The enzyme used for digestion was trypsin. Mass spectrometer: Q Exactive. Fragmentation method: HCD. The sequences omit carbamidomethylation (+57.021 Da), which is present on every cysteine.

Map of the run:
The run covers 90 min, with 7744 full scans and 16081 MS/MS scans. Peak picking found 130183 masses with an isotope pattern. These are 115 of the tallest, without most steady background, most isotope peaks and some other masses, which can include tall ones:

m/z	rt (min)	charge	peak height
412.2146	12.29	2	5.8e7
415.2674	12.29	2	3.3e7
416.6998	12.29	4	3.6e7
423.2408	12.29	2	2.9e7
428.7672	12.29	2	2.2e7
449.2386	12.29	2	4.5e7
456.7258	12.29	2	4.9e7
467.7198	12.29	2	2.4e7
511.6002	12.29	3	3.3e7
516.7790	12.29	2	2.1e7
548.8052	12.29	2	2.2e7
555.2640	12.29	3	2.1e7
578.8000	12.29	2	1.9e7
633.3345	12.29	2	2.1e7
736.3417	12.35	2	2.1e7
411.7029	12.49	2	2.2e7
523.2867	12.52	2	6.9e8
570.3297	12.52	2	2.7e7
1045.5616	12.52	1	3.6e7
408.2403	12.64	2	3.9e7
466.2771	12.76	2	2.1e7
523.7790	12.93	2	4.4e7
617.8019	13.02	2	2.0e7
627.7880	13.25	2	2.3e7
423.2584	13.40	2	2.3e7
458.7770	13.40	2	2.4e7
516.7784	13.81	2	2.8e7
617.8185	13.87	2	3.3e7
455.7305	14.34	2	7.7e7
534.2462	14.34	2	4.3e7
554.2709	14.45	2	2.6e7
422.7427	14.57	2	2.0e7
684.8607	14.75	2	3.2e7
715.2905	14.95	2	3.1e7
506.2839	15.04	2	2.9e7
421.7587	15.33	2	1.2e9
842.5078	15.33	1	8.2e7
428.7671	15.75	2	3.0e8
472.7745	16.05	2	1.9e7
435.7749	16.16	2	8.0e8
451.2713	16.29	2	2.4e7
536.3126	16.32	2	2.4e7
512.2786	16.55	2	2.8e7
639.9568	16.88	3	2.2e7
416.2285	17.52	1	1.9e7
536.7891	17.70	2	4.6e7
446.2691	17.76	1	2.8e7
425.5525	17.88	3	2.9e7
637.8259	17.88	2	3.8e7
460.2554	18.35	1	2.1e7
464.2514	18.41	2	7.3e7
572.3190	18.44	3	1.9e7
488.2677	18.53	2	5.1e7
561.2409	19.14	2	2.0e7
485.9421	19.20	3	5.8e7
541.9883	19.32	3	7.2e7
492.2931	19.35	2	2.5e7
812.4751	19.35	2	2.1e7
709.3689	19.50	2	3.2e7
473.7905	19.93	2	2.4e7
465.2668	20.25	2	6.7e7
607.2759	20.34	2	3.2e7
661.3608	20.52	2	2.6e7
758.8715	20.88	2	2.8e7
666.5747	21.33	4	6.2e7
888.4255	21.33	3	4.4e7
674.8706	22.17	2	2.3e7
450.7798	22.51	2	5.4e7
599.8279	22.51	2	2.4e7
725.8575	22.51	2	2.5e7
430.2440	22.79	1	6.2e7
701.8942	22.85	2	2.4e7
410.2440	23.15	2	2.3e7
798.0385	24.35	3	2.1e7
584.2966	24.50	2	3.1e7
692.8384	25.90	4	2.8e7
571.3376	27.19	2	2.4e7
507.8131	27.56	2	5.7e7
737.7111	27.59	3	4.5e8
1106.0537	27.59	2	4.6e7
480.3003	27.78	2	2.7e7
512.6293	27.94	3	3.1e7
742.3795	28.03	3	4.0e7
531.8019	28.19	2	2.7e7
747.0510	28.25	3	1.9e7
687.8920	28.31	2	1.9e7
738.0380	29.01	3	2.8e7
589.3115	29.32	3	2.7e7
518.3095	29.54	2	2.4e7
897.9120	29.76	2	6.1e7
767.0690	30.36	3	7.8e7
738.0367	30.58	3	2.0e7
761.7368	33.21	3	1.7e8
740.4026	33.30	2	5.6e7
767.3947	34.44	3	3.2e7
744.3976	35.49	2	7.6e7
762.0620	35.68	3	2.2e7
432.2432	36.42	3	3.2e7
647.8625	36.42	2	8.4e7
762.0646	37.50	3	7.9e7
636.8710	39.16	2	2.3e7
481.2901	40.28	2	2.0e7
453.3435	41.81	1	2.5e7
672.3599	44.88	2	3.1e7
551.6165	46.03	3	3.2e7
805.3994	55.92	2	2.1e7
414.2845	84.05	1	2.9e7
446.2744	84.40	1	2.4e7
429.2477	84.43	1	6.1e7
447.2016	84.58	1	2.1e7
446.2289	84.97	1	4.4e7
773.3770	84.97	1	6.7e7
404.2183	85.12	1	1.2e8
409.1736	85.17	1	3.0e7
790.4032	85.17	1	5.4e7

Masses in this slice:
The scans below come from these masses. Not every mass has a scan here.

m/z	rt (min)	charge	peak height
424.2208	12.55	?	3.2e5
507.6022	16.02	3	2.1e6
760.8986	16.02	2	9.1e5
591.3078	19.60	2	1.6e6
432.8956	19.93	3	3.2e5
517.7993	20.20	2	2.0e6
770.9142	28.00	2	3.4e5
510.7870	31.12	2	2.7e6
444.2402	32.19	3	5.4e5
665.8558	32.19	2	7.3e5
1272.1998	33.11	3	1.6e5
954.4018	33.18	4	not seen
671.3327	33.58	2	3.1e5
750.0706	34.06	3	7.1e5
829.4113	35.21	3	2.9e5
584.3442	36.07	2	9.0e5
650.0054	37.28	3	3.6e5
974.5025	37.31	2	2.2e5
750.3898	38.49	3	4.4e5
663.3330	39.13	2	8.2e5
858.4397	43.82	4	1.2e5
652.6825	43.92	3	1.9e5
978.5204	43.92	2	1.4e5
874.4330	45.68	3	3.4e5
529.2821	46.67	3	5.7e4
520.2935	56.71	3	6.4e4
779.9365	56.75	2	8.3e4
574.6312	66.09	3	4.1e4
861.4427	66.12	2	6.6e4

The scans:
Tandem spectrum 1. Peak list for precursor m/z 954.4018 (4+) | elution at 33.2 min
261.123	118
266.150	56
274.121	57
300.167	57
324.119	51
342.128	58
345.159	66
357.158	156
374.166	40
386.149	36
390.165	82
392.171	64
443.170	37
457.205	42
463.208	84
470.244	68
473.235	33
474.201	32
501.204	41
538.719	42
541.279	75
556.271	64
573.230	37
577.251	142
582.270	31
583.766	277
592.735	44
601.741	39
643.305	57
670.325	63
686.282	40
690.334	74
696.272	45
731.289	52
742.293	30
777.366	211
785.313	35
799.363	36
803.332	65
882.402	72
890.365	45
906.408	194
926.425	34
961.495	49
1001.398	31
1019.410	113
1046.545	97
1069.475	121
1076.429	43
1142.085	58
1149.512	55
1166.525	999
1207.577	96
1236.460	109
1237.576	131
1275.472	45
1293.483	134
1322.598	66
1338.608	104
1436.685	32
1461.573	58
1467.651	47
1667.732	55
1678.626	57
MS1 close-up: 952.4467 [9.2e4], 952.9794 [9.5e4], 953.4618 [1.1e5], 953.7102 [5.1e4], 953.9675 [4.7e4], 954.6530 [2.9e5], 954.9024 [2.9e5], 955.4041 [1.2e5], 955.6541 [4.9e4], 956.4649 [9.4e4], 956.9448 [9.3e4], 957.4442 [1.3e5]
Annotation: y3 = 392.171; y4 = 463.208; y5 = 577.251; y6 = 690.334; y7 = 777.366; y8 = 906.408; y9 = 1069.475; y10 = 1166.525; y10^2 = 583.766; y12 = 1338.608; y13 = 1467.651; y15 = 1667.732; b6 = 556.271; b7 = 643.305; b8 = 803.332; b9 = 890.365; b10 = 1019.410; b11 = 1076.429; b12 = 1236.460; b13 = 1293.483; b15 = 1461.573; b17 = 1678.626; y16-NH3^2 = 882.402; b10-H2O = 1001.398; b13-H2O = 1275.472; internal PY = 261.123; internal CL = 274.121; internal CLA = 345.159; internal CPV = 357.158; internal CGPA = 386.149; internal PYE = 390.165; internal PGSSQ = 457.205; internal PVCL = 470.244; internal CLAE = 474.201; internal PVCLA = 541.279; internal PAGCPV = 582.270; internal PVCLAE = 670.325
Sequence: VPGSSQSCSEGCGPAGCPVCLAEETAPYESLNACGR 99%

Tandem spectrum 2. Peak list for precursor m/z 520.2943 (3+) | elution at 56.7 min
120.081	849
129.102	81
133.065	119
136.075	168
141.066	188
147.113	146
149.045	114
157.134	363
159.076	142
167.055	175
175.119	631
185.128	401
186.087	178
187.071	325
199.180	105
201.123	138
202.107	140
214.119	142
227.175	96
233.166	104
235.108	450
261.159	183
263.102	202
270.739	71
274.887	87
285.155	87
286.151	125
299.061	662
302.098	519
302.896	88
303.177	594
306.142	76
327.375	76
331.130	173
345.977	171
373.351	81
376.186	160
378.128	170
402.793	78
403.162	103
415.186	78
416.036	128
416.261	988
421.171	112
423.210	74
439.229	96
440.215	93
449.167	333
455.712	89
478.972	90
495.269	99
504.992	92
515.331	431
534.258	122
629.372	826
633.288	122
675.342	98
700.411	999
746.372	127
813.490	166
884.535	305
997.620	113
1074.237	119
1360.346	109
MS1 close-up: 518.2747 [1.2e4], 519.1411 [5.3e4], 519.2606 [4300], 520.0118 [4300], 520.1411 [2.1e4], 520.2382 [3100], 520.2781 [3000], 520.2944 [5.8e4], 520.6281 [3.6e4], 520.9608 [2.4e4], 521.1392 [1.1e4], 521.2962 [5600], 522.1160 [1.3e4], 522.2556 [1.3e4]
Annotation: y1 = 175.119; y2 = 303.177; y3 = 416.261; y4 = 515.331; y5 = 629.372; y6 = 700.411; y7 = 813.490; y8 = 884.535; y9 = 997.620; b2 = 187.071; b3 = 302.098; b4 = 449.167; b7 = 746.372; y2-NH3 = 286.151; a2 = 159.076; a4 = 421.171; internal IA-CO = 157.134; internal IA = 185.128; internal AN = 186.087; internal II-CO = 199.180; internal NV = 214.119; internal II = 227.175; internal FI-CO = 233.166; internal DF-CO = 235.108; internal FI = 261.159; internal DF = 263.102; internal ANV = 285.155; internal DFI = 376.186; internal DDF = 378.128; imm. F = 120.081
Sequence: ADDFIIAIANVIQR 99%

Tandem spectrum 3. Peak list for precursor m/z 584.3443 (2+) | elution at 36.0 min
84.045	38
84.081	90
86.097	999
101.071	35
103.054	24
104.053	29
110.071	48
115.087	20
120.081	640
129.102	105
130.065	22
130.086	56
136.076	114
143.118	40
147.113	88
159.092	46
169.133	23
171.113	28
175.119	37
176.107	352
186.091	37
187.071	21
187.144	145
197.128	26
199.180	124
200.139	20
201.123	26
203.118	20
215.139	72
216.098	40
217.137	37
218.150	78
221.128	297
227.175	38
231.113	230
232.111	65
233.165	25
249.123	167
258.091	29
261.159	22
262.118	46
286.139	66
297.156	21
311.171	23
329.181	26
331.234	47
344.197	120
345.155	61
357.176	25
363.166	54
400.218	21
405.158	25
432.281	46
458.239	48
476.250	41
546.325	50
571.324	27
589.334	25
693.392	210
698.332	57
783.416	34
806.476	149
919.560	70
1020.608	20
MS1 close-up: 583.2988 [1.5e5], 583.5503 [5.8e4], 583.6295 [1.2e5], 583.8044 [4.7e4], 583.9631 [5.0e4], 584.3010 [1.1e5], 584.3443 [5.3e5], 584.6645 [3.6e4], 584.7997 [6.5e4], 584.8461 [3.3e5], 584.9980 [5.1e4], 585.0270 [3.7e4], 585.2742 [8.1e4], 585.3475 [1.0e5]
Annotation: y1 = 147.113; y2 = 218.150; y3 = 331.234; y4 = 432.281; y5 = 546.325; y6 = 693.392; y7 = 806.476; y8 = 919.560; y9 = 1020.608; b2 = 249.123; y1-H2O = 129.102; y1-NH3 = 130.086; y2-H2O = 200.139; y2-NH3 = 201.123; b2-H2O = 231.113; b3-H2O = 344.197; a2 = 221.128; internal TI-CO = 187.144; internal TI-H2O = 197.128; internal II-CO = 199.180; internal TI = 215.139; internal NT = 216.098; internal II = 227.175; internal IF-CO = 233.165; internal IF = 261.159; internal FN = 262.118; internal NTL-H2O = 311.171; internal NTL = 329.181; internal FNT-H2O = 345.155; internal FNT = 363.166; internal NTLA = 400.218; internal IFNT = 476.250; imm. K-NH3 = 84.081; imm. L/I = 86.097; imm. F = 120.081
Sequence: FTIIFNTLAK 99%

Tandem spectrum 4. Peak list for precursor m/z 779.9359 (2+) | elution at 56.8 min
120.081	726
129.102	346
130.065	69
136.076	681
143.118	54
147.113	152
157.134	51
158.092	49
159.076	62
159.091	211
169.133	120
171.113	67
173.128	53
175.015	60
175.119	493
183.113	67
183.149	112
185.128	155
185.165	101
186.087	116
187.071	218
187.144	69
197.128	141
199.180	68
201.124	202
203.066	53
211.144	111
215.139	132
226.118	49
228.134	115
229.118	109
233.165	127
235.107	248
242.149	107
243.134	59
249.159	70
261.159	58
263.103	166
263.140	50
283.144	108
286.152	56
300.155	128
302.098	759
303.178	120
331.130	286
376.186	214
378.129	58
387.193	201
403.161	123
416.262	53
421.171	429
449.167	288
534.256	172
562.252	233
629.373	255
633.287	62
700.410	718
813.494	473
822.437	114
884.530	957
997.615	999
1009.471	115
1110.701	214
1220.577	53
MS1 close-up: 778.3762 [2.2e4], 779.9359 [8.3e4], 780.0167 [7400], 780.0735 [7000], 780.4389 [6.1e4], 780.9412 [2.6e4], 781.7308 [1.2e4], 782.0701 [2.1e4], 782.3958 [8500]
Same neutral mass as scan 2, in a different charge state and at about the same time. Recurring here: that scan's y1, y2, y3, y5, y6, y7, y8 and y9.
Annotation: y1 = 175.119; y2 = 303.178; y3 = 416.262; y5 = 629.373; y6 = 700.410; y7 = 813.494; y8 = 884.530; y9 = 997.615; y10 = 1110.701; b2 = 187.071; b3 = 302.098; b4 = 449.167; b5 = 562.252; y1-NH3 = 158.092; y2-NH3 = 286.152; a2 = 159.076; a4 = 421.171; a5 = 534.256; internal IA-CO = 157.134; internal IA = 185.128; internal AN = 186.087; internal FI-CO = 233.165; internal DF-CO = 235.107; internal IQ = 242.149; internal FI = 261.159; internal DF = 263.103; internal DFI = 376.186; internal DDF = 378.129; imm. F = 120.081
Sequence: ADDFIIAIANVIQR 99%

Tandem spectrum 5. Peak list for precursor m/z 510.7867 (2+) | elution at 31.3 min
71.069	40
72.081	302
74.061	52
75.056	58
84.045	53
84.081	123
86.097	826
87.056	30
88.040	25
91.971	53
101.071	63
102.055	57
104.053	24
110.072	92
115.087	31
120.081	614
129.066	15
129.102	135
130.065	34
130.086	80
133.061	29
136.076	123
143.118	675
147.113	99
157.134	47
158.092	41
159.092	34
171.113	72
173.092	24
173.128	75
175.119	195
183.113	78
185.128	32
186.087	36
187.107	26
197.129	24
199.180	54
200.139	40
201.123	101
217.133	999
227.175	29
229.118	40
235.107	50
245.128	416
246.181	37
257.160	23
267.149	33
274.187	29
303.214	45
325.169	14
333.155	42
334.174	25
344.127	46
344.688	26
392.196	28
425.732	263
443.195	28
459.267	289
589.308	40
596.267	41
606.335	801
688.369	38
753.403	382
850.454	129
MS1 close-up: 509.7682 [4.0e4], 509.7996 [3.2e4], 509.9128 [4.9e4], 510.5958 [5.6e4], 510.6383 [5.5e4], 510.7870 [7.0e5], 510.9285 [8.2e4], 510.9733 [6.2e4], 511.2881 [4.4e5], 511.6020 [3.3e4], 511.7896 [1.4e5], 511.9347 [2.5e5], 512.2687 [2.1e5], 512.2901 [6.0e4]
Annotation: y1 = 175.119; y2 = 274.187; y4 = 459.267; y5 = 606.335; y6 = 753.403; y7 = 850.454; y7^2 = 425.732; b2 = 171.113; y1-NH3 = 158.092; y2-NH3 = 257.160; y5-NH3 = 589.308; a2 = 143.118; internal GQ = 186.087; internal PF-CO = 217.133; internal PF = 245.128; internal FGQ = 333.155; internal PFF = 392.196; imm. V = 72.081; imm. Q-NH3 = 84.045; imm. L/I = 86.097; imm. Q = 101.071; imm. F = 120.081
Sequence: GIPFFGQVR 90%

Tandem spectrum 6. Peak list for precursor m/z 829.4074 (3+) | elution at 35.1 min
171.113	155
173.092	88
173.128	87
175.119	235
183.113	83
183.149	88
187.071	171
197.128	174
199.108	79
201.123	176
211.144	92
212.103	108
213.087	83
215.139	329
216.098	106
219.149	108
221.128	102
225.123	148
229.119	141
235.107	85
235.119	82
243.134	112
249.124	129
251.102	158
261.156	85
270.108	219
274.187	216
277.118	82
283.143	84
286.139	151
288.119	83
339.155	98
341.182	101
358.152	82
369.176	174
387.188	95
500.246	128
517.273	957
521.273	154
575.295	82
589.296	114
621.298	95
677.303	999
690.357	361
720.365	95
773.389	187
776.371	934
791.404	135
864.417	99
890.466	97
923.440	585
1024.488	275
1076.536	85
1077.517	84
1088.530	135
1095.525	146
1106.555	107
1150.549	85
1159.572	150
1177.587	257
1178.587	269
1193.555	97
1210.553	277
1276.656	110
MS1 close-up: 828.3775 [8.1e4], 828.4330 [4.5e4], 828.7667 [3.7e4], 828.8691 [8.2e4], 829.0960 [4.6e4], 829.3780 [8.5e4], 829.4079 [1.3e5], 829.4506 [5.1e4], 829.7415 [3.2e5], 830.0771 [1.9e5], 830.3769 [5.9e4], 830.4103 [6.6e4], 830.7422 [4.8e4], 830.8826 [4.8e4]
Annotation: y1 = 175.119; y5 = 517.273; y6 = 677.303; y6^2 = 339.155; y7 = 776.371; y8 = 923.440; y9 = 1024.488; y10 = 1095.525; y11 = 1210.553; b2 = 243.134; b4 = 387.188; b6 = 621.298; b8 = 791.404; b11 = 1106.555; b12 = 1177.587; b12^2 = 589.296; b13 = 1276.656; y5-NH3 = 500.246; y10-H2O = 1077.517; b2-H2O = 225.123; b4-H2O = 369.176; b8-H2O = 773.389; b11-H2O = 1088.530; b12-H2O = 1159.572; a2 = 215.139; internal LG = 171.113; internal AT = 173.092; internal IS-CO = 173.128; internal IS-H2O = 183.113; internal DA = 187.071; internal IS = 201.123; internal TF-CO = 221.128; internal LD = 229.119; internal PH = 235.119; internal TF = 249.124; internal DAT-H2O = 270.108; internal DAV = 286.139; internal DAT = 288.119; b12 isotope = 1178.587
Sequence: ELGSPHGISLDAVDATFVCPGTSR 99%

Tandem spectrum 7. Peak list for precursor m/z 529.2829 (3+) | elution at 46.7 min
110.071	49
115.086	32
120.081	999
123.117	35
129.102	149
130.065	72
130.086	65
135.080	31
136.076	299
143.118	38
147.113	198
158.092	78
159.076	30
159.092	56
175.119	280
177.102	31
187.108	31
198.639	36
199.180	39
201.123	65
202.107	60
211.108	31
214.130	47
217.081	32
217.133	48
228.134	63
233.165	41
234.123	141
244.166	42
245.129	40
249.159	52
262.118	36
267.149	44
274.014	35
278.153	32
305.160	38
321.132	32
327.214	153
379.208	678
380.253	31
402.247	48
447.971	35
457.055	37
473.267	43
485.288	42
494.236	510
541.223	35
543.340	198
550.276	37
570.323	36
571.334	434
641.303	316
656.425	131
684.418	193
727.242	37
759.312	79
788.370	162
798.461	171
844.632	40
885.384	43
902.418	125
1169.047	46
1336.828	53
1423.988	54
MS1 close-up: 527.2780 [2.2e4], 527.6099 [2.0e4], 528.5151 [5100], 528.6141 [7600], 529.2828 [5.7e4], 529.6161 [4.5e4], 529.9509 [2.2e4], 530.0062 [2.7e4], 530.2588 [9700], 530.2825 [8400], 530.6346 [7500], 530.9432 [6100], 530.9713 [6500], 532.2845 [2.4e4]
Annotation: y1 = 175.119; y3 = 379.208; y4 = 494.236; y5 = 641.303; y6 = 788.370; y7 = 902.418; b3 = 327.214; b5 = 571.334; b6 = 684.418; b7 = 798.461; b8^2 = 473.267; y1-NH3 = 158.092; y2-NH3 = 305.160; y7-NH3 = 885.384; a5 = 543.340; a6 = 656.425; internal PF-CO = 217.133; internal IN = 228.134; internal NF-CO = 234.123; internal PF = 245.129; internal NF = 262.118; imm. F = 120.081
Sequence: GR[Methyl]VPFINFFDGFR 35%; else GR[Methyl]VPFLNFFDGFR 35%
The sequence fits with Ile and with Leu.

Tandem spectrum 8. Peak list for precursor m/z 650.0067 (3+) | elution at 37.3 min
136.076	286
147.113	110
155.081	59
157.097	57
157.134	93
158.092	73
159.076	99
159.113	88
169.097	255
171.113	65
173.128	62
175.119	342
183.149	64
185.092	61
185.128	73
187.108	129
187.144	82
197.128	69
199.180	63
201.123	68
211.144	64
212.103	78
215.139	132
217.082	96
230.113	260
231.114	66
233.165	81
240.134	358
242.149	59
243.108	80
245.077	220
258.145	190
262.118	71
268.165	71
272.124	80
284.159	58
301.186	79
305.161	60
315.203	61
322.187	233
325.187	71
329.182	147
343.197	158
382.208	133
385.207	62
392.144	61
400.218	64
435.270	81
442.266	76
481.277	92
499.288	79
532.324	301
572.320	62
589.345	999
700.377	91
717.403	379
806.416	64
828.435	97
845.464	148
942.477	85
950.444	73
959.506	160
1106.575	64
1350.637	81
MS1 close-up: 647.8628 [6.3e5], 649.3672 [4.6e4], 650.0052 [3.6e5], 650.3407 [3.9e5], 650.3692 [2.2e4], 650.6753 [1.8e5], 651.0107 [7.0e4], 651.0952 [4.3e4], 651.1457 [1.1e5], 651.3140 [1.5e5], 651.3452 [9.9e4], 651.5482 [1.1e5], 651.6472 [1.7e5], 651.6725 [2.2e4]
Annotation: y1 = 175.119; y2 = 322.187; y3 = 435.270; y4 = 532.324; y5 = 589.345; y6 = 717.403; y7 = 845.464; y8 = 959.506; y9 = 1106.575; y11 = 1350.637; b2 = 187.108; b3 = 258.145; b4 = 329.182; b5 = 442.266; b6 = 499.288; y1-NH3 = 158.092; y2-NH3 = 305.161; y5-NH3 = 572.320; y6-NH3 = 700.377; y7-NH3 = 828.435; y8-NH3 = 942.477; b2-H2O = 169.097; b3-H2O = 240.134; b6-H2O = 481.277; a2 = 159.113; a4 = 301.186; internal GP = 155.081; internal GV = 157.097; internal AL-CO = 157.134; internal SA = 159.076; internal LG = 171.113; internal PL-CO = 183.149; internal AL = 185.128; internal PL = 211.144; internal SAA-H2O = 212.103; internal DE-CO = 217.082; internal SAA = 230.113; internal ALG = 242.149; internal NQ = 243.108; internal DE = 245.077; internal FN = 262.118; internal GPL = 268.165; internal GVD = 272.124; internal SAAL = 343.197; internal LGVD = 385.207; internal DEF = 392.144
Sequence: VSAALGVDEFNQQGPLFR 99%

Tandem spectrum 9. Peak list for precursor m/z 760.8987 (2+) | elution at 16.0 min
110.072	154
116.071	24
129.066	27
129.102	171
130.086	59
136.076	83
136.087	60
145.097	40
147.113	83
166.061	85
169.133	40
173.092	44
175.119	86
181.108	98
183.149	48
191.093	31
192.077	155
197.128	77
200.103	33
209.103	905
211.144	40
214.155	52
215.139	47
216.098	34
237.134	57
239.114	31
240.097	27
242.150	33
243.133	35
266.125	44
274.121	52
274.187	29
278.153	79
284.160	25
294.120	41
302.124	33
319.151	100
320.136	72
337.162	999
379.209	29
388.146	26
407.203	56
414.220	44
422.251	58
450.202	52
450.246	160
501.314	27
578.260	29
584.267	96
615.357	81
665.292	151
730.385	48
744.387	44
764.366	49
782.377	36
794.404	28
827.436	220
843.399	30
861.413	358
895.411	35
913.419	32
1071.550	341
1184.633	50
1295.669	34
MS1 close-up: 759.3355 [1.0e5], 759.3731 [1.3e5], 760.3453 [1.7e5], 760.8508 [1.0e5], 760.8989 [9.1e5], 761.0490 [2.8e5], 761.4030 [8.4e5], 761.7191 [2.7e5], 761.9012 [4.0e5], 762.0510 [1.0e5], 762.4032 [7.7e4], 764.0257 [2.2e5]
Annotation: y1 = 147.113; y2 = 278.153; y4 = 450.202; y5 = 578.260; y6 = 665.292; y7 = 764.366; y8 = 861.413; y10 = 1071.550; y11 = 1184.633; b2 = 209.103; b3 = 337.162; b4 = 450.246; y1-H2O = 129.102; y1-NH3 = 130.086; y8-H2O = 843.399; y12-NH3 = 1295.669; b2-H2O = 191.093; b3-H2O = 319.151; b3-NH3 = 320.136; a2 = 181.108; a4 = 422.251; internal PV-CO = 169.133; internal IP-CO = 183.149; internal PV = 197.128; internal IP = 211.144; internal QI-CO = 214.155; internal SQ = 216.098; internal QI = 242.150; internal HQ = 266.125; internal PVS = 284.160; internal HQI = 379.209; internal SQGD = 388.146; internal PVSQGD = 584.267; imm. H = 110.072
Sequence: AHQIPIPVSQGDMK 99%

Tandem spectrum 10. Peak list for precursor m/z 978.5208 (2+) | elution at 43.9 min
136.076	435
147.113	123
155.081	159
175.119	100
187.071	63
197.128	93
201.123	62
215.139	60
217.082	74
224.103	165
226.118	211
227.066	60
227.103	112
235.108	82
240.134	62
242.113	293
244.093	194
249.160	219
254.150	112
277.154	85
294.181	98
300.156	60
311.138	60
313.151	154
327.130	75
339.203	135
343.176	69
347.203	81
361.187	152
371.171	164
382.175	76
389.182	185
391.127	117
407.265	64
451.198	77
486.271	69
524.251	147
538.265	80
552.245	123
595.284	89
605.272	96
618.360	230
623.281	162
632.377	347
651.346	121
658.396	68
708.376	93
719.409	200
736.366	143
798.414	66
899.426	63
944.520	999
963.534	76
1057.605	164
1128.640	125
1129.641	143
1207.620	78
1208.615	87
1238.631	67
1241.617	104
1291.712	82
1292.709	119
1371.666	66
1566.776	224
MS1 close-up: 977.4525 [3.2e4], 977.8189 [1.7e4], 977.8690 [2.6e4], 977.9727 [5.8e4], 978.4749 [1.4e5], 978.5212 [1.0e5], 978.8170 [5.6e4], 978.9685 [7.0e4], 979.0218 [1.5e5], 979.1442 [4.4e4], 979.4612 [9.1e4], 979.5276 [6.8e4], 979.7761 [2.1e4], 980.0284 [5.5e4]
Annotation: y1 = 147.113; y2 = 294.181; y3 = 407.265; y5 = 632.377; y6 = 719.409; y8 = 944.520; y9 = 1057.605; y10 = 1128.640; y11 = 1291.712; b2 = 277.154; b8 = 899.426; a2 = 249.160; internal PGS-H2O = 224.103; internal PGS = 242.113; internal PQS = 313.151; internal LPQ = 339.203; internal FYA = 382.175; internal PGSF = 389.182; internal PQLF = 486.271; internal PQSPQ = 538.265; internal PGSFY = 552.245; internal PGSFYA = 623.281; internal PQSPQL = 651.346; imm. Y = 136.076; y10 isotope = 1129.641; y11 isotope = 1292.709
Sequence: IYPGSFYALPQSPQLFK 99%

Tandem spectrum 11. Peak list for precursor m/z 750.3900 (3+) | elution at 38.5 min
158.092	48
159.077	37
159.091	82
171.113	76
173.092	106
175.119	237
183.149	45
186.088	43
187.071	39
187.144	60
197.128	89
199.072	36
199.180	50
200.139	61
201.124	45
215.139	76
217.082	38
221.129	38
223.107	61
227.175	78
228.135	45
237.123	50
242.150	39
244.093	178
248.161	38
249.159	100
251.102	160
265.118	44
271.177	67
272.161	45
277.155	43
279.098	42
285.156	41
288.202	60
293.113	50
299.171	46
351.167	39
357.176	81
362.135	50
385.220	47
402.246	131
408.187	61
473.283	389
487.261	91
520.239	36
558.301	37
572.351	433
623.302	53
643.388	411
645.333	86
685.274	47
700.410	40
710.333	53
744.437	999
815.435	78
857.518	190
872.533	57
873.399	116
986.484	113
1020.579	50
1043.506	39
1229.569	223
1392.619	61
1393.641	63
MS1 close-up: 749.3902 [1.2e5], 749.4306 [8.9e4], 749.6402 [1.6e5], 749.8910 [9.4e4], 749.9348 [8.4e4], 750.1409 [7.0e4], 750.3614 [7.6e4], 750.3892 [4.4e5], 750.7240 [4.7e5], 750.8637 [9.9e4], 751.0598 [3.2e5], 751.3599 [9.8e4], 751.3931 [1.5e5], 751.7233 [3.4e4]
Annotation: y1 = 175.119; y2 = 288.202; y3 = 402.246; y4 = 473.283; y5 = 572.351; y6 = 643.388; y7 = 744.437; y8 = 857.518; y9 = 1020.579; b5 = 623.302; b6 = 710.333; b7 = 873.399; b8 = 986.484; b9 = 1043.506; b11 = 1229.569; b12 = 1392.619; y1-NH3 = 158.092; y2-NH3 = 271.177; y3-NH3 = 385.220; internal AD-CO = 159.077; internal LG = 171.113; internal TA = 173.092; internal AN = 186.088; internal AD = 187.071; internal IT-CO = 187.144; internal IT-H2O = 197.128; internal ES-H2O = 199.072; internal NL-CO = 200.139; internal IT = 215.139; internal ES = 217.082; internal SY-CO = 223.107; internal NL = 228.135; internal TY-CO = 237.123; internal LGA = 242.150; internal GAD = 244.093; internal YL-CO = 249.159; internal SY = 251.102; internal TY = 265.118; internal TAV = 272.161; internal YL = 277.155; internal DY = 279.098; internal VAN = 285.156; internal YE = 293.113; internal ANL = 299.171; internal LGAD = 357.176
Sequence: KTTYESYLGADYITAVANLR 99%

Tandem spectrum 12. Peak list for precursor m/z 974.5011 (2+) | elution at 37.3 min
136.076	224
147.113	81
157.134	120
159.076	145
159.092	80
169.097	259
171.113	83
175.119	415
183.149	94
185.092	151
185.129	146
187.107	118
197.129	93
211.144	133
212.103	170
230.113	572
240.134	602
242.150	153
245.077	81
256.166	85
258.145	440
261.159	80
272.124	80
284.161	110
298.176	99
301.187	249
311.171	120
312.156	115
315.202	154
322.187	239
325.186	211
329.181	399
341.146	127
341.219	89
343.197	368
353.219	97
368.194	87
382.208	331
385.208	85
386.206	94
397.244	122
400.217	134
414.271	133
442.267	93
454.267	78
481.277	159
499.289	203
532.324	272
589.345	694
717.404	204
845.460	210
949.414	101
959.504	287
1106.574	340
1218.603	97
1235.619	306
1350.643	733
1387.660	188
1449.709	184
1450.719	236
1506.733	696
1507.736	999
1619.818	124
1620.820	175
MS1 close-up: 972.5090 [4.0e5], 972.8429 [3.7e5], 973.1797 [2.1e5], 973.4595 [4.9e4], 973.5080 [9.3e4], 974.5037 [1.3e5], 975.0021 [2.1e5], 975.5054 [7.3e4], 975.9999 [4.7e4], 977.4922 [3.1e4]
The same neutral mass as scan 8, at another charge and at about the same time. The peaks in common include scan 8's y2, y4, y5, y6, y7, y8, y9 and y11.
Annotation: y1 = 175.119; y2 = 322.187; y4 = 532.324; y5 = 589.345; y6 = 717.404; y7 = 845.460; y8 = 959.504; y9 = 1106.574; y10 = 1235.619; y11 = 1350.643; y12 = 1449.709; y13 = 1506.733; y14 = 1619.818; b2 = 187.107; b3 = 258.145; b4 = 329.181; b5 = 442.267; b6 = 499.289; b2-H2O = 169.097; b3-H2O = 240.134; b4-H2O = 311.171; b6-H2O = 481.277; a4 = 301.187; a5 = 414.271; internal AL-CO = 157.134; internal SA = 159.076; internal LG = 171.113; internal PL-CO = 183.149; internal AL = 185.129; internal PL = 211.144; internal SAA-H2O = 212.103; internal SAA = 230.113; internal ALG = 242.150; internal DE = 245.077; internal AAL = 256.166; internal LF = 261.159; internal GVD = 272.124; internal ALGV = 341.219; internal SAAL = 343.197; internal LGVD = 385.208; y12 isotope = 1450.719; y13 isotope = 1507.736; y14 isotope = 1620.820
Sequence: VSAALGVDEFNQQGPLFR 99%

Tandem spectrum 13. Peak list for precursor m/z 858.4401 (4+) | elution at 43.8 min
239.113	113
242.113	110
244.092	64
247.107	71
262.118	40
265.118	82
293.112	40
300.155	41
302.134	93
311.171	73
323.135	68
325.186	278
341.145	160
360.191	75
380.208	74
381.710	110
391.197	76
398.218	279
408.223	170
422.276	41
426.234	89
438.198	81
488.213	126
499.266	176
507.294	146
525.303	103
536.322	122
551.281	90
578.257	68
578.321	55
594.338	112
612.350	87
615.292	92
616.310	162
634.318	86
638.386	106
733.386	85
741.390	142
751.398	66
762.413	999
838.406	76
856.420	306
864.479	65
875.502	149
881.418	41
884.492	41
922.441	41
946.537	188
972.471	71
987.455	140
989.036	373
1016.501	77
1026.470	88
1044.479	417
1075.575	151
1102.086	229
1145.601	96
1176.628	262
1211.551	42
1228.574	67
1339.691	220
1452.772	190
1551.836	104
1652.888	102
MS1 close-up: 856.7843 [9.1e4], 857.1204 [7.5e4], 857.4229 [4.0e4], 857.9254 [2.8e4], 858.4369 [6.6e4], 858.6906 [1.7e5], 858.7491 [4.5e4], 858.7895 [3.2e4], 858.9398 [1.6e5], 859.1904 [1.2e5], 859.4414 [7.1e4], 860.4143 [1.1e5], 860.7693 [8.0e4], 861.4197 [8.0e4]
Annotation: y3 = 422.276; y4 = 536.322; y6 = 762.413; y6^2 = 381.710; y7 = 875.502; y8 = 946.537; y9 = 1075.575; y10 = 1176.628; y11 = 1339.691; y12 = 1452.772; y13 = 1551.836; y14 = 1652.888; y17^2 = 989.036; y19^2 = 1102.086; y20^2 = 1145.601; b3 = 398.218; b4 = 499.266; b5 = 612.350; b6 = 741.390; b7 = 856.420; b8 = 987.455; b9 = 1044.479; b11 = 1228.574; b3-H2O = 380.208; b5-H2O = 594.338; b7-H2O = 838.406; b9-H2O = 1026.470; b16-NH3^2 = 881.418; internal HT = 239.113; internal GPS = 242.113; internal EN = 244.092; internal YT-H2O = 247.107; internal NF = 262.118; internal YT = 265.118; internal TEA = 302.134; internal EPN-H2O = 323.135; internal PNL = 325.186; internal EPN = 341.145; internal PNLT = 426.234; internal PEPN = 438.198; internal PENF = 488.213; internal PNLTV = 525.303; internal PEPNL = 551.281; internal PENFK = 616.310; internal PNLTVL = 638.386
Sequence: FLHTLEDMGPSPEPNLTVLYTEALPENFKK 99%

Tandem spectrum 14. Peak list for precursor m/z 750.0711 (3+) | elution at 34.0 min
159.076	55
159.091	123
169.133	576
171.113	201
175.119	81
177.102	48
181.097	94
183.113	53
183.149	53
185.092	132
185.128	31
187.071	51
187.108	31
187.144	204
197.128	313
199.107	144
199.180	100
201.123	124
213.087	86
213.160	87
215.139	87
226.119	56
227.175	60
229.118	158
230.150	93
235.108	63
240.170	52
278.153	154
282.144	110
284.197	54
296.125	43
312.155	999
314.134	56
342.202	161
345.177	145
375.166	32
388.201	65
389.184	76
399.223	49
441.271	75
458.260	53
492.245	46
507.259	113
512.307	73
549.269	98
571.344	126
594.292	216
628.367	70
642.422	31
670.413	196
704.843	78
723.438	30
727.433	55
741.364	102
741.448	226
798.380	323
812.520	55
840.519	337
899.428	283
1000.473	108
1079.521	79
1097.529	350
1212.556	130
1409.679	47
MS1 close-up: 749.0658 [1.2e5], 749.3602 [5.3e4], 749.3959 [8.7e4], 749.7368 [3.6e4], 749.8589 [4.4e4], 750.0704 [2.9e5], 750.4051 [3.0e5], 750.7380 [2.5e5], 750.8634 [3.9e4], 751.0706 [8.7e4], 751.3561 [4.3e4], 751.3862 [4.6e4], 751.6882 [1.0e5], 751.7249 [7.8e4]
Annotation: y2 = 278.153; y4 = 507.259; y5 = 594.292; y6 = 741.364; y7 = 798.380; y8 = 899.428; y9 = 1000.473; y10 = 1097.529; y10^2 = 549.269; y11 = 1212.556; y13^2 = 704.843; b2 = 230.150; b3 = 345.177; b4 = 458.260; b5 = 571.344; b6 = 670.413; b7 = 741.448; b8 = 840.519; y3-H2O = 388.201; y3-NH3 = 389.184; y10-H2O = 1079.521; b7-H2O = 723.438; a6 = 642.422; a8 = 812.520; internal LVA = 284.197; internal DPT-H2O = 296.125; internal PVD = 312.155; internal DPT = 314.134; internal DLL = 342.202; internal DLLV = 441.271
Sequence: TKDLLVAVPVDPTTGFSTQMK 99%

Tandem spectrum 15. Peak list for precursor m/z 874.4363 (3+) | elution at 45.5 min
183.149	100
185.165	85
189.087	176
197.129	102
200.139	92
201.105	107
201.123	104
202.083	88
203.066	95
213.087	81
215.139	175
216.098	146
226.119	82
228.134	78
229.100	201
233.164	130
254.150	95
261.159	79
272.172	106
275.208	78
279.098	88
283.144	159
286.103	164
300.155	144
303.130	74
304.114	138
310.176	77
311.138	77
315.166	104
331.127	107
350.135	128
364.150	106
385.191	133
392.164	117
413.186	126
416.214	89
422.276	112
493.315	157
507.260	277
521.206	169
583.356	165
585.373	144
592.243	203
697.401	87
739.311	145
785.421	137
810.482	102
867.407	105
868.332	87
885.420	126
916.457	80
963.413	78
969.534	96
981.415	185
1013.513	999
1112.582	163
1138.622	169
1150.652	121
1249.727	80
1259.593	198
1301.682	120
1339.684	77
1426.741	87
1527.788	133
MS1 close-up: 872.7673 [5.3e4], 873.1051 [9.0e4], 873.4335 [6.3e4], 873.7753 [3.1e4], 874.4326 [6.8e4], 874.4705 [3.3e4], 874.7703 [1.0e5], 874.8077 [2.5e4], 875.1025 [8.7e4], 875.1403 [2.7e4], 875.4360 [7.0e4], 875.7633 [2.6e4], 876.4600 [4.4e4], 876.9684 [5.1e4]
Annotation: y2 = 275.208; y3 = 422.276; y4 = 493.315; y6 = 785.421; y7 = 916.457; y8 = 1013.513; y8^2 = 507.260; y9 = 1112.582; y12 = 1426.741; y13 = 1527.788; b2 = 189.087; b3 = 304.114; b8 = 868.332; b9 = 981.415; b3-H2O = 286.103; b9-H2O = 963.413; internal DAL = 300.155; internal TSN = 303.130; internal SNL = 315.166; internal DSQ = 331.127; internal YDA = 350.135; internal YEA = 364.150; internal PMY = 392.164; internal ITSN = 416.214; internal PMYE = 521.206; internal PMYEA = 592.243; internal PMYEAF = 739.311
Sequence: TSDSQYDALITSNLVPMYEAFKK 99%

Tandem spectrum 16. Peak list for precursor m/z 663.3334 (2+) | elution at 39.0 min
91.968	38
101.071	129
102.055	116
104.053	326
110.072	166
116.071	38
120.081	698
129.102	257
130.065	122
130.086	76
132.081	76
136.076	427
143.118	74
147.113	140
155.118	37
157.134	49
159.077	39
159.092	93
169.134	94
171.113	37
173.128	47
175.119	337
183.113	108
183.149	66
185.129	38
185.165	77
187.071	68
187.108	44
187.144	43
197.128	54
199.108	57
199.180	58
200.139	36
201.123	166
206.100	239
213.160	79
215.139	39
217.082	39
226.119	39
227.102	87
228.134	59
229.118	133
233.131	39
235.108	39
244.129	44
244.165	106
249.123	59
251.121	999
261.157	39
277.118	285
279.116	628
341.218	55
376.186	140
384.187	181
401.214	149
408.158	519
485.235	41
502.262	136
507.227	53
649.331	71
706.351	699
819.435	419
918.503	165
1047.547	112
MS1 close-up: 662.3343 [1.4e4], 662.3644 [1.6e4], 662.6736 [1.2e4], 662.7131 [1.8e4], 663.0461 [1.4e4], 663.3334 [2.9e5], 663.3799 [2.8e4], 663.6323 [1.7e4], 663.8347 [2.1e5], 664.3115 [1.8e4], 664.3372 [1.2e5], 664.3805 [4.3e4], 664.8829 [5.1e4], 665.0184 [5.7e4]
Annotation: y1 = 175.119; y3 = 401.214; y4 = 502.262; y5 = 649.331; y6 = 706.351; y7 = 819.435; y8 = 918.503; y9 = 1047.547; b2 = 279.116; b3 = 408.158; b4 = 507.227; y3-NH3 = 384.187; y4-NH3 = 485.235; a2 = 251.121; internal LG-CO = 143.118; internal LG = 171.113; internal VL-CO = 185.165; internal TP = 199.108; internal EV-CO = 201.123; internal VL = 213.160; internal PE = 227.102; internal EV = 229.118; internal FT = 249.123; internal FE = 277.118; internal FEV = 376.186; imm. E = 102.055; imm. M = 104.053; imm. F = 120.081
Sequence: MFEVLGFTPER 99%

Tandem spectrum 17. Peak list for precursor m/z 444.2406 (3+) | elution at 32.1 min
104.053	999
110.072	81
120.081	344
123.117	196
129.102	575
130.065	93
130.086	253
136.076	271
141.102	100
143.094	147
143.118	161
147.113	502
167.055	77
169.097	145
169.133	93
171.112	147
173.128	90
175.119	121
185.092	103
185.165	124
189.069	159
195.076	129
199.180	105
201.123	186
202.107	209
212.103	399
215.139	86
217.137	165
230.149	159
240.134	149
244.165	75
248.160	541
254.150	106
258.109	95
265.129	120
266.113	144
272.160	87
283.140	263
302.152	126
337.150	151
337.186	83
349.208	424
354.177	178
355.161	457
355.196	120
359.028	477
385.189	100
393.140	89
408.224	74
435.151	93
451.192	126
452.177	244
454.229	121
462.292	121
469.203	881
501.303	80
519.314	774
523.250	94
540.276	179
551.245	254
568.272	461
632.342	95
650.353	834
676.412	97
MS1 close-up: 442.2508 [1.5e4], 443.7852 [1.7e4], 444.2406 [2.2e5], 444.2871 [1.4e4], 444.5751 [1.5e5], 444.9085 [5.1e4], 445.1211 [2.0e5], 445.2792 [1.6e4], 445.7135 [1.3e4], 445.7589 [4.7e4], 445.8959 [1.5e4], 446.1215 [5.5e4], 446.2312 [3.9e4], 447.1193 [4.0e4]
Annotation: y1 = 147.113; y2 = 248.160; y3 = 349.208; y4 = 462.292; y5 = 519.314; y6 = 650.353; b2 = 185.092; y1-H2O = 129.102; y1-NH3 = 130.086; y2-H2O = 230.149; y5-H2O = 501.303; y6-H2O = 632.342; internal GLT-H2O = 254.150; internal GLT = 272.160; internal IMG = 302.152; imm. M = 104.053
Sequence: SPAPDVIMGLTTK isolated at M+1 99%

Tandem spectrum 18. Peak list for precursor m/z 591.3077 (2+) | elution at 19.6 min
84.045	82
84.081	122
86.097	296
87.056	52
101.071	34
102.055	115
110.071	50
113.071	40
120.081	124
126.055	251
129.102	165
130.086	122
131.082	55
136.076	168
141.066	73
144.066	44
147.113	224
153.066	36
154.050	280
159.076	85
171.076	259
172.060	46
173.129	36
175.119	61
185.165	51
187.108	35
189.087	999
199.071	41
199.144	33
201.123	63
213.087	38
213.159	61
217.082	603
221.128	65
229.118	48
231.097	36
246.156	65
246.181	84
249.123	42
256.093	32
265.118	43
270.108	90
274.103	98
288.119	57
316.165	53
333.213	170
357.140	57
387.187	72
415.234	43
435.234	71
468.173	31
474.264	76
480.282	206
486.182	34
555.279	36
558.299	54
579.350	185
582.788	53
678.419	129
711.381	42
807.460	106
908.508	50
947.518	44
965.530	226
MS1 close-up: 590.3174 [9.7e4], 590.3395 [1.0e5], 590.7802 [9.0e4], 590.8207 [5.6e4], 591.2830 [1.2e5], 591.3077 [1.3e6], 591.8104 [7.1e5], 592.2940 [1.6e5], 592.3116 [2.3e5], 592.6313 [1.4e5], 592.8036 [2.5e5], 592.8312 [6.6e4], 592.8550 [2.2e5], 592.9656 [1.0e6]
Annotation: y1 = 147.113; y2 = 246.181; y3 = 333.213; y4 = 480.282; y5 = 579.350; y6 = 678.419; y7 = 807.460; y8 = 908.508; y9 = 965.530; b2 = 217.082; b3 = 274.103; y1-H2O = 129.102; y1-NH3 = 130.086; y9-H2O = 947.518; y9-H2O^2 = 474.264; b2-H2O = 199.071; b3-H2O = 256.093; b4-H2O = 357.140; b5-H2O = 486.182; a2 = 189.087; precursor-NH3^2 = 582.788; internal GT-CO = 131.082; internal GT-H2O = 141.066; internal GT = 159.076; internal SV = 187.108; internal VV = 199.144; internal EV-CO = 201.123; internal TE-H2O = 213.087; internal EV = 229.118; internal TE = 231.097; internal EGT-H2O = 270.108; internal EGT = 288.119; internal GTEV = 387.187; imm. E-H2O = 84.045; imm. K-NH3 = 84.081; imm. E = 102.055; imm. F = 120.081
Sequence: SEGTEVVFSVK 99%

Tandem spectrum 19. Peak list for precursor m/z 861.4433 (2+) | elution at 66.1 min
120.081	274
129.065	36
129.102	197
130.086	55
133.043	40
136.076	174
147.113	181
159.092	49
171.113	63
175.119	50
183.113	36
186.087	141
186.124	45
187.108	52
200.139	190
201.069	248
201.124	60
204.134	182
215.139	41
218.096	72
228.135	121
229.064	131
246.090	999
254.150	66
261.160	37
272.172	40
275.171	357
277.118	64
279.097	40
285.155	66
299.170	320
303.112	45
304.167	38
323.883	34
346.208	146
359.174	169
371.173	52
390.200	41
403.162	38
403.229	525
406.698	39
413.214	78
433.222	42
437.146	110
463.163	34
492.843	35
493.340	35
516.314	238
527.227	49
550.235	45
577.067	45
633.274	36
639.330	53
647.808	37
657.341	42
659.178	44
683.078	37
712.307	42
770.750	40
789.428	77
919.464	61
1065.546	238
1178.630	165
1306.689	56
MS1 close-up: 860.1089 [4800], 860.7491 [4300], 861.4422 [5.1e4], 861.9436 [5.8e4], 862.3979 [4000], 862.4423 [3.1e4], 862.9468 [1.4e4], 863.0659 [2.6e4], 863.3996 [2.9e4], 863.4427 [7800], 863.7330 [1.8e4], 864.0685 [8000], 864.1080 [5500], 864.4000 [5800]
Annotation: y1 = 147.113; y2 = 204.134; y3 = 275.171; y4 = 346.208; y5 = 403.229; y6 = 516.314; y8 = 789.428; y10 = 1065.546; y11 = 1178.630; y12 = 1306.689; b2 = 246.090; b3 = 359.174; b6 = 657.341; y1-H2O = 129.102; y1-NH3 = 130.086; y2-H2O = 186.124; y2-NH3 = 187.108; b2-NH3 = 229.064; b5-NH3 = 527.227; b6-H2O = 639.330; a2 = 218.096; internal GA = 129.065; internal LG = 171.113; internal GQ = 186.087; internal NL-CO = 200.139; internal NL = 228.135; internal IF = 261.160; internal FE = 277.118; internal NLG = 285.155; internal LGQ = 299.170; internal IFE = 390.200; internal ECI = 403.162; internal NLGQ = 413.214; internal FEC = 437.146; internal IFEC = 550.235; imm. F = 120.081; imm. C(cam) = 133.043
Sequence: MNLGQIFECILGAAGK 99%

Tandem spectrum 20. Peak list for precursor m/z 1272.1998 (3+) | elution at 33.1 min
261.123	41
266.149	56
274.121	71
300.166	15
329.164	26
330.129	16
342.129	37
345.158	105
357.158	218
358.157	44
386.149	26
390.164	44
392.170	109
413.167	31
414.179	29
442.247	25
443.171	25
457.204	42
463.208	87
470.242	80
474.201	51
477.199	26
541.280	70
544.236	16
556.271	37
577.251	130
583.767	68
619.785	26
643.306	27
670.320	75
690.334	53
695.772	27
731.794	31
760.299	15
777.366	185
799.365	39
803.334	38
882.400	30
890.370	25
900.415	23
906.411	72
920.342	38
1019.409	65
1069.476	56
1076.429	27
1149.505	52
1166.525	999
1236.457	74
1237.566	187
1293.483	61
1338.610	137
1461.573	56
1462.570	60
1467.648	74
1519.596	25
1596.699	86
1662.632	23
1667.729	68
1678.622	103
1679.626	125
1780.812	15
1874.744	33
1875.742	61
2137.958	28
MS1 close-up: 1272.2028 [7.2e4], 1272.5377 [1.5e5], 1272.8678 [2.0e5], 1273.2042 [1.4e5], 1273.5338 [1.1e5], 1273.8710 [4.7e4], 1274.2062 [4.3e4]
Same neutral mass as scan 1, in a different charge state and at about the same time. Recurring here: scan 1's y7, y8, y9, y10, y10^2, y12, y13 and y15.
Annotation: y3 = 392.170; y4 = 463.208; y5 = 577.251; y6 = 690.334; y7 = 777.366; y8 = 906.411; y9 = 1069.476; y10 = 1166.525; y10^2 = 583.767; y11 = 1237.566; y12 = 1338.610; y13 = 1467.648; y14 = 1596.699; y15 = 1667.729; y16 = 1780.812; b6 = 556.271; b7 = 643.306; b8 = 803.334; b9 = 890.370; b10 = 1019.409; b11 = 1076.429; b12 = 1236.457; b13 = 1293.483; b15 = 1461.573; b17 = 1678.622; b19 = 1874.744; y10-NH3 = 1149.505; y16-NH3^2 = 882.400; internal PY = 261.123; internal CL = 274.121; internal AEE = 330.129; internal CLA = 345.158; internal CPV = 357.158; internal CGPA = 386.149; internal PYE = 390.164; internal GCPV = 414.179; internal PGSSQ = 457.204; internal PVCL = 470.242; internal CLAE = 474.201; internal PYES = 477.199; internal PVCLA = 541.280; internal PGSSQS = 544.236; internal PVCLAE = 670.320; b15 isotope = 1462.570; b17 isotope = 1679.626; b19 isotope = 1875.742
Sequence: VPGSSQSCSEGCGPAGCPVCLAEETAPYESLNACGR 99%

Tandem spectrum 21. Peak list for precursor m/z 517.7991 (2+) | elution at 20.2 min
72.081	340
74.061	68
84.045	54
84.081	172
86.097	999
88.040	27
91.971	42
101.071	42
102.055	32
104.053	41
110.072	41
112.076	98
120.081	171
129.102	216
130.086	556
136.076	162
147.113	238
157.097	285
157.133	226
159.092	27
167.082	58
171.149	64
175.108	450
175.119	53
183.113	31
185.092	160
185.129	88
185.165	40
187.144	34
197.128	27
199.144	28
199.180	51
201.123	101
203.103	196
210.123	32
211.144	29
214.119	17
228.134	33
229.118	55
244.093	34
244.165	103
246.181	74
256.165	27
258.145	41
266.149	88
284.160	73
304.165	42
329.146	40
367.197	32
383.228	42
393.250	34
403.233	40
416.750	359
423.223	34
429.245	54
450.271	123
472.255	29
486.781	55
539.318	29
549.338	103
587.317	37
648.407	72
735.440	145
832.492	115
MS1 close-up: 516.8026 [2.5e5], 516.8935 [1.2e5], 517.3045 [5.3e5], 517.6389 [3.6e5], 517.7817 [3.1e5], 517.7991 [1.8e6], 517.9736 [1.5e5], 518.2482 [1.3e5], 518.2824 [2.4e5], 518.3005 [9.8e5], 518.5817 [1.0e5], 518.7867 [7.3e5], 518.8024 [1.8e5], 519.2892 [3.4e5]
Annotation: y1 = 147.113; y2 = 246.181; y3 = 393.250; y4 = 450.271; y5 = 549.338; y6 = 648.407; y7 = 735.440; y8 = 832.492; y8^2 = 416.750; b2 = 203.103; y1-H2O = 129.102; y1-NH3 = 130.086; b2-H2O = 185.092; a1 = 74.061; a2 = 175.108; internal VG = 157.097; internal VV-CO = 171.149; internal VV = 199.144; internal VVG = 256.165; internal PSV-H2O = 266.149; internal PSV = 284.160; internal VGF = 304.165; internal PSVV = 383.228; internal VVGF = 403.233; internal PSVVGF = 587.317; imm. V = 72.081; imm. K-NH3 = 84.081; imm. F = 120.081
Sequence: TTPSVVGFVK 99%

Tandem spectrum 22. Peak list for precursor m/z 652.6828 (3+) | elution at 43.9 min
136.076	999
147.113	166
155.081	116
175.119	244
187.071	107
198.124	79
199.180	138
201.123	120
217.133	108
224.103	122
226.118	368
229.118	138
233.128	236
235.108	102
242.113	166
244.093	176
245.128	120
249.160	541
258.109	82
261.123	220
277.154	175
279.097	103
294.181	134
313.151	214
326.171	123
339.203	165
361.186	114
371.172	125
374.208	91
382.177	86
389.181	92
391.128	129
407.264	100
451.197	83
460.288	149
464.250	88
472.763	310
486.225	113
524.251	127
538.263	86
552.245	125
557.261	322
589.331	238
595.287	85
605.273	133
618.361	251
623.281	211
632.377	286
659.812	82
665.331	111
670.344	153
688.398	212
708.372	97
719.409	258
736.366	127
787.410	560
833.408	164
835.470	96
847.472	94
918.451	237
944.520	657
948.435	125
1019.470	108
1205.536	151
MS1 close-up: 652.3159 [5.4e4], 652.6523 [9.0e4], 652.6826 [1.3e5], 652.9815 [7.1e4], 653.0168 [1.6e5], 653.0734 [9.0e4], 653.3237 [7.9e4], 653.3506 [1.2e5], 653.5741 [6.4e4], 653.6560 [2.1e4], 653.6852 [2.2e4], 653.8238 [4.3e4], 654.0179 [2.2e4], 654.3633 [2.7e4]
The same neutral mass as scan 10, in a different charge state and at about the same time. Recurring here: that scan's b2, y1, y2, y3, y5, y6 and y8.
Annotation: y1 = 147.113; y2 = 294.181; y3 = 407.264; y5 = 632.377; y6 = 719.409; y7 = 847.472; y8 = 944.520; y8^2 = 472.763; b2 = 277.154; b3 = 374.208; b6 = 665.331; y8-NH3^2 = 464.250; a2 = 249.160; internal PGS-H2O = 224.103; internal PGS = 242.113; internal PQS = 313.151; internal LPQ = 339.203; internal FYA = 382.177; internal PGSF = 389.181; internal PQSPQ = 538.263; internal PGSFY = 552.245; internal PGSFYA = 623.281; imm. Y = 136.076
Sequence: IYPGSFYALPQSPQLFK 99%

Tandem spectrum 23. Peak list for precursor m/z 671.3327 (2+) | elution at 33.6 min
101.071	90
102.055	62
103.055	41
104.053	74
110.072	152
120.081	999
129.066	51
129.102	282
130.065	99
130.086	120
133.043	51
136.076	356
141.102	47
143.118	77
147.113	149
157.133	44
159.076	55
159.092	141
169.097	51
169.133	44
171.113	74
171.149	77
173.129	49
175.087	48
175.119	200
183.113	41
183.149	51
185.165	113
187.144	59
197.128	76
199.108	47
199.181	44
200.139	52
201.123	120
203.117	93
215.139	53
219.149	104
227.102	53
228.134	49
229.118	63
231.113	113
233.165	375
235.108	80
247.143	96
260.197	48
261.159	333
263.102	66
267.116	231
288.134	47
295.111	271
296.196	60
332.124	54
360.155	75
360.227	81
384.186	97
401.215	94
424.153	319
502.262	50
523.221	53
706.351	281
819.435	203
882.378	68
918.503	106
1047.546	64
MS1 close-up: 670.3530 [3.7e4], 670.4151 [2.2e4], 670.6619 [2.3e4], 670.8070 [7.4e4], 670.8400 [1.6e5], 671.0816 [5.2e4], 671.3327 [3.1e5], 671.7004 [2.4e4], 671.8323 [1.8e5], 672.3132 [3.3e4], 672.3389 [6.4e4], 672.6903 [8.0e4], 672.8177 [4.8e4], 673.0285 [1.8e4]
Compared with scan 16, this peptide measures about 16.00 Da heavier. The peaks in common include scan 16's y1, y3, y4, y6, y7, y8 and y9. Moved by the same mass: scan 16's b2 to 295.111, b3 to 424.153, b4 to 523.221.
Annotation: y1 = 175.119; y3 = 401.215; y4 = 502.262; y6 = 706.351; y7 = 819.435; y8 = 918.503; y9 = 1047.546; b2 = 295.111; b3 = 424.153; b4 = 523.221; y3-NH3 = 384.186; b2-CH4SO = 231.113; b3-CH4SO = 360.155; a2 = 267.116; imm. E = 102.055; imm. M = 104.053; imm. F = 120.081
Sequence: M[Oxidation]FEVLGFTPER 99%

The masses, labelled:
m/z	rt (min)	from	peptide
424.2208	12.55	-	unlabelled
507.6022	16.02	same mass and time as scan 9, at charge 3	AHQIPIPVSQGDMK
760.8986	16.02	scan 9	AHQIPIPVSQGDMK
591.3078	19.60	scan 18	SEGTEVVFSVK
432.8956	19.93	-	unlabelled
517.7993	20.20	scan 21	TTPSVVGFVK
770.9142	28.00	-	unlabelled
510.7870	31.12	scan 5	GIPFFGQVR
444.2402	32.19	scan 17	SPAPDVIMGLTTK isolated at M+1
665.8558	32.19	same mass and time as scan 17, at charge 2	SPAPDVIMGLTTK isolated at M+1
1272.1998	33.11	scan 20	VPGSSQSCSEGCGPAGCPVCLAEETAPYESLNACGR
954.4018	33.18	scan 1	VPGSSQSCSEGCGPAGCPVCLAEETAPYESLNACGR
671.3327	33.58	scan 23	M[Oxidation]FEVLGFTPER
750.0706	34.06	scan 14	TKDLLVAVPVDPTTGFSTQMK
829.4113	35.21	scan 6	ELGSPHGISLDAVDATFVCPGTSR
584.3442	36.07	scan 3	FTIIFNTLAK
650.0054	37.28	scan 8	VSAALGVDEFNQQGPLFR
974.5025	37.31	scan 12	VSAALGVDEFNQQGPLFR
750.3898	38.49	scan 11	KTTYESYLGADYITAVANLR
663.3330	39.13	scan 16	MFEVLGFTPER
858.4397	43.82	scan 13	FLHTLEDMGPSPEPNLTVLYTEALPENFKK
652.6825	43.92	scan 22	IYPGSFYALPQSPQLFK
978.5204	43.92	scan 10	IYPGSFYALPQSPQLFK
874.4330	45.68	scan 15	TSDSQYDALITSNLVPMYEAFKK
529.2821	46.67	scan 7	GR[Methyl]VPFINFFDGFR (only a guess)
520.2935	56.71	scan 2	ADDFIIAIANVIQR
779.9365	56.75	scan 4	ADDFIIAIANVIQR
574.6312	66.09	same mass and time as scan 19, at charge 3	MNLGQIFECILGAAGK
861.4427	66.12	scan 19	MNLGQIFECILGAAGK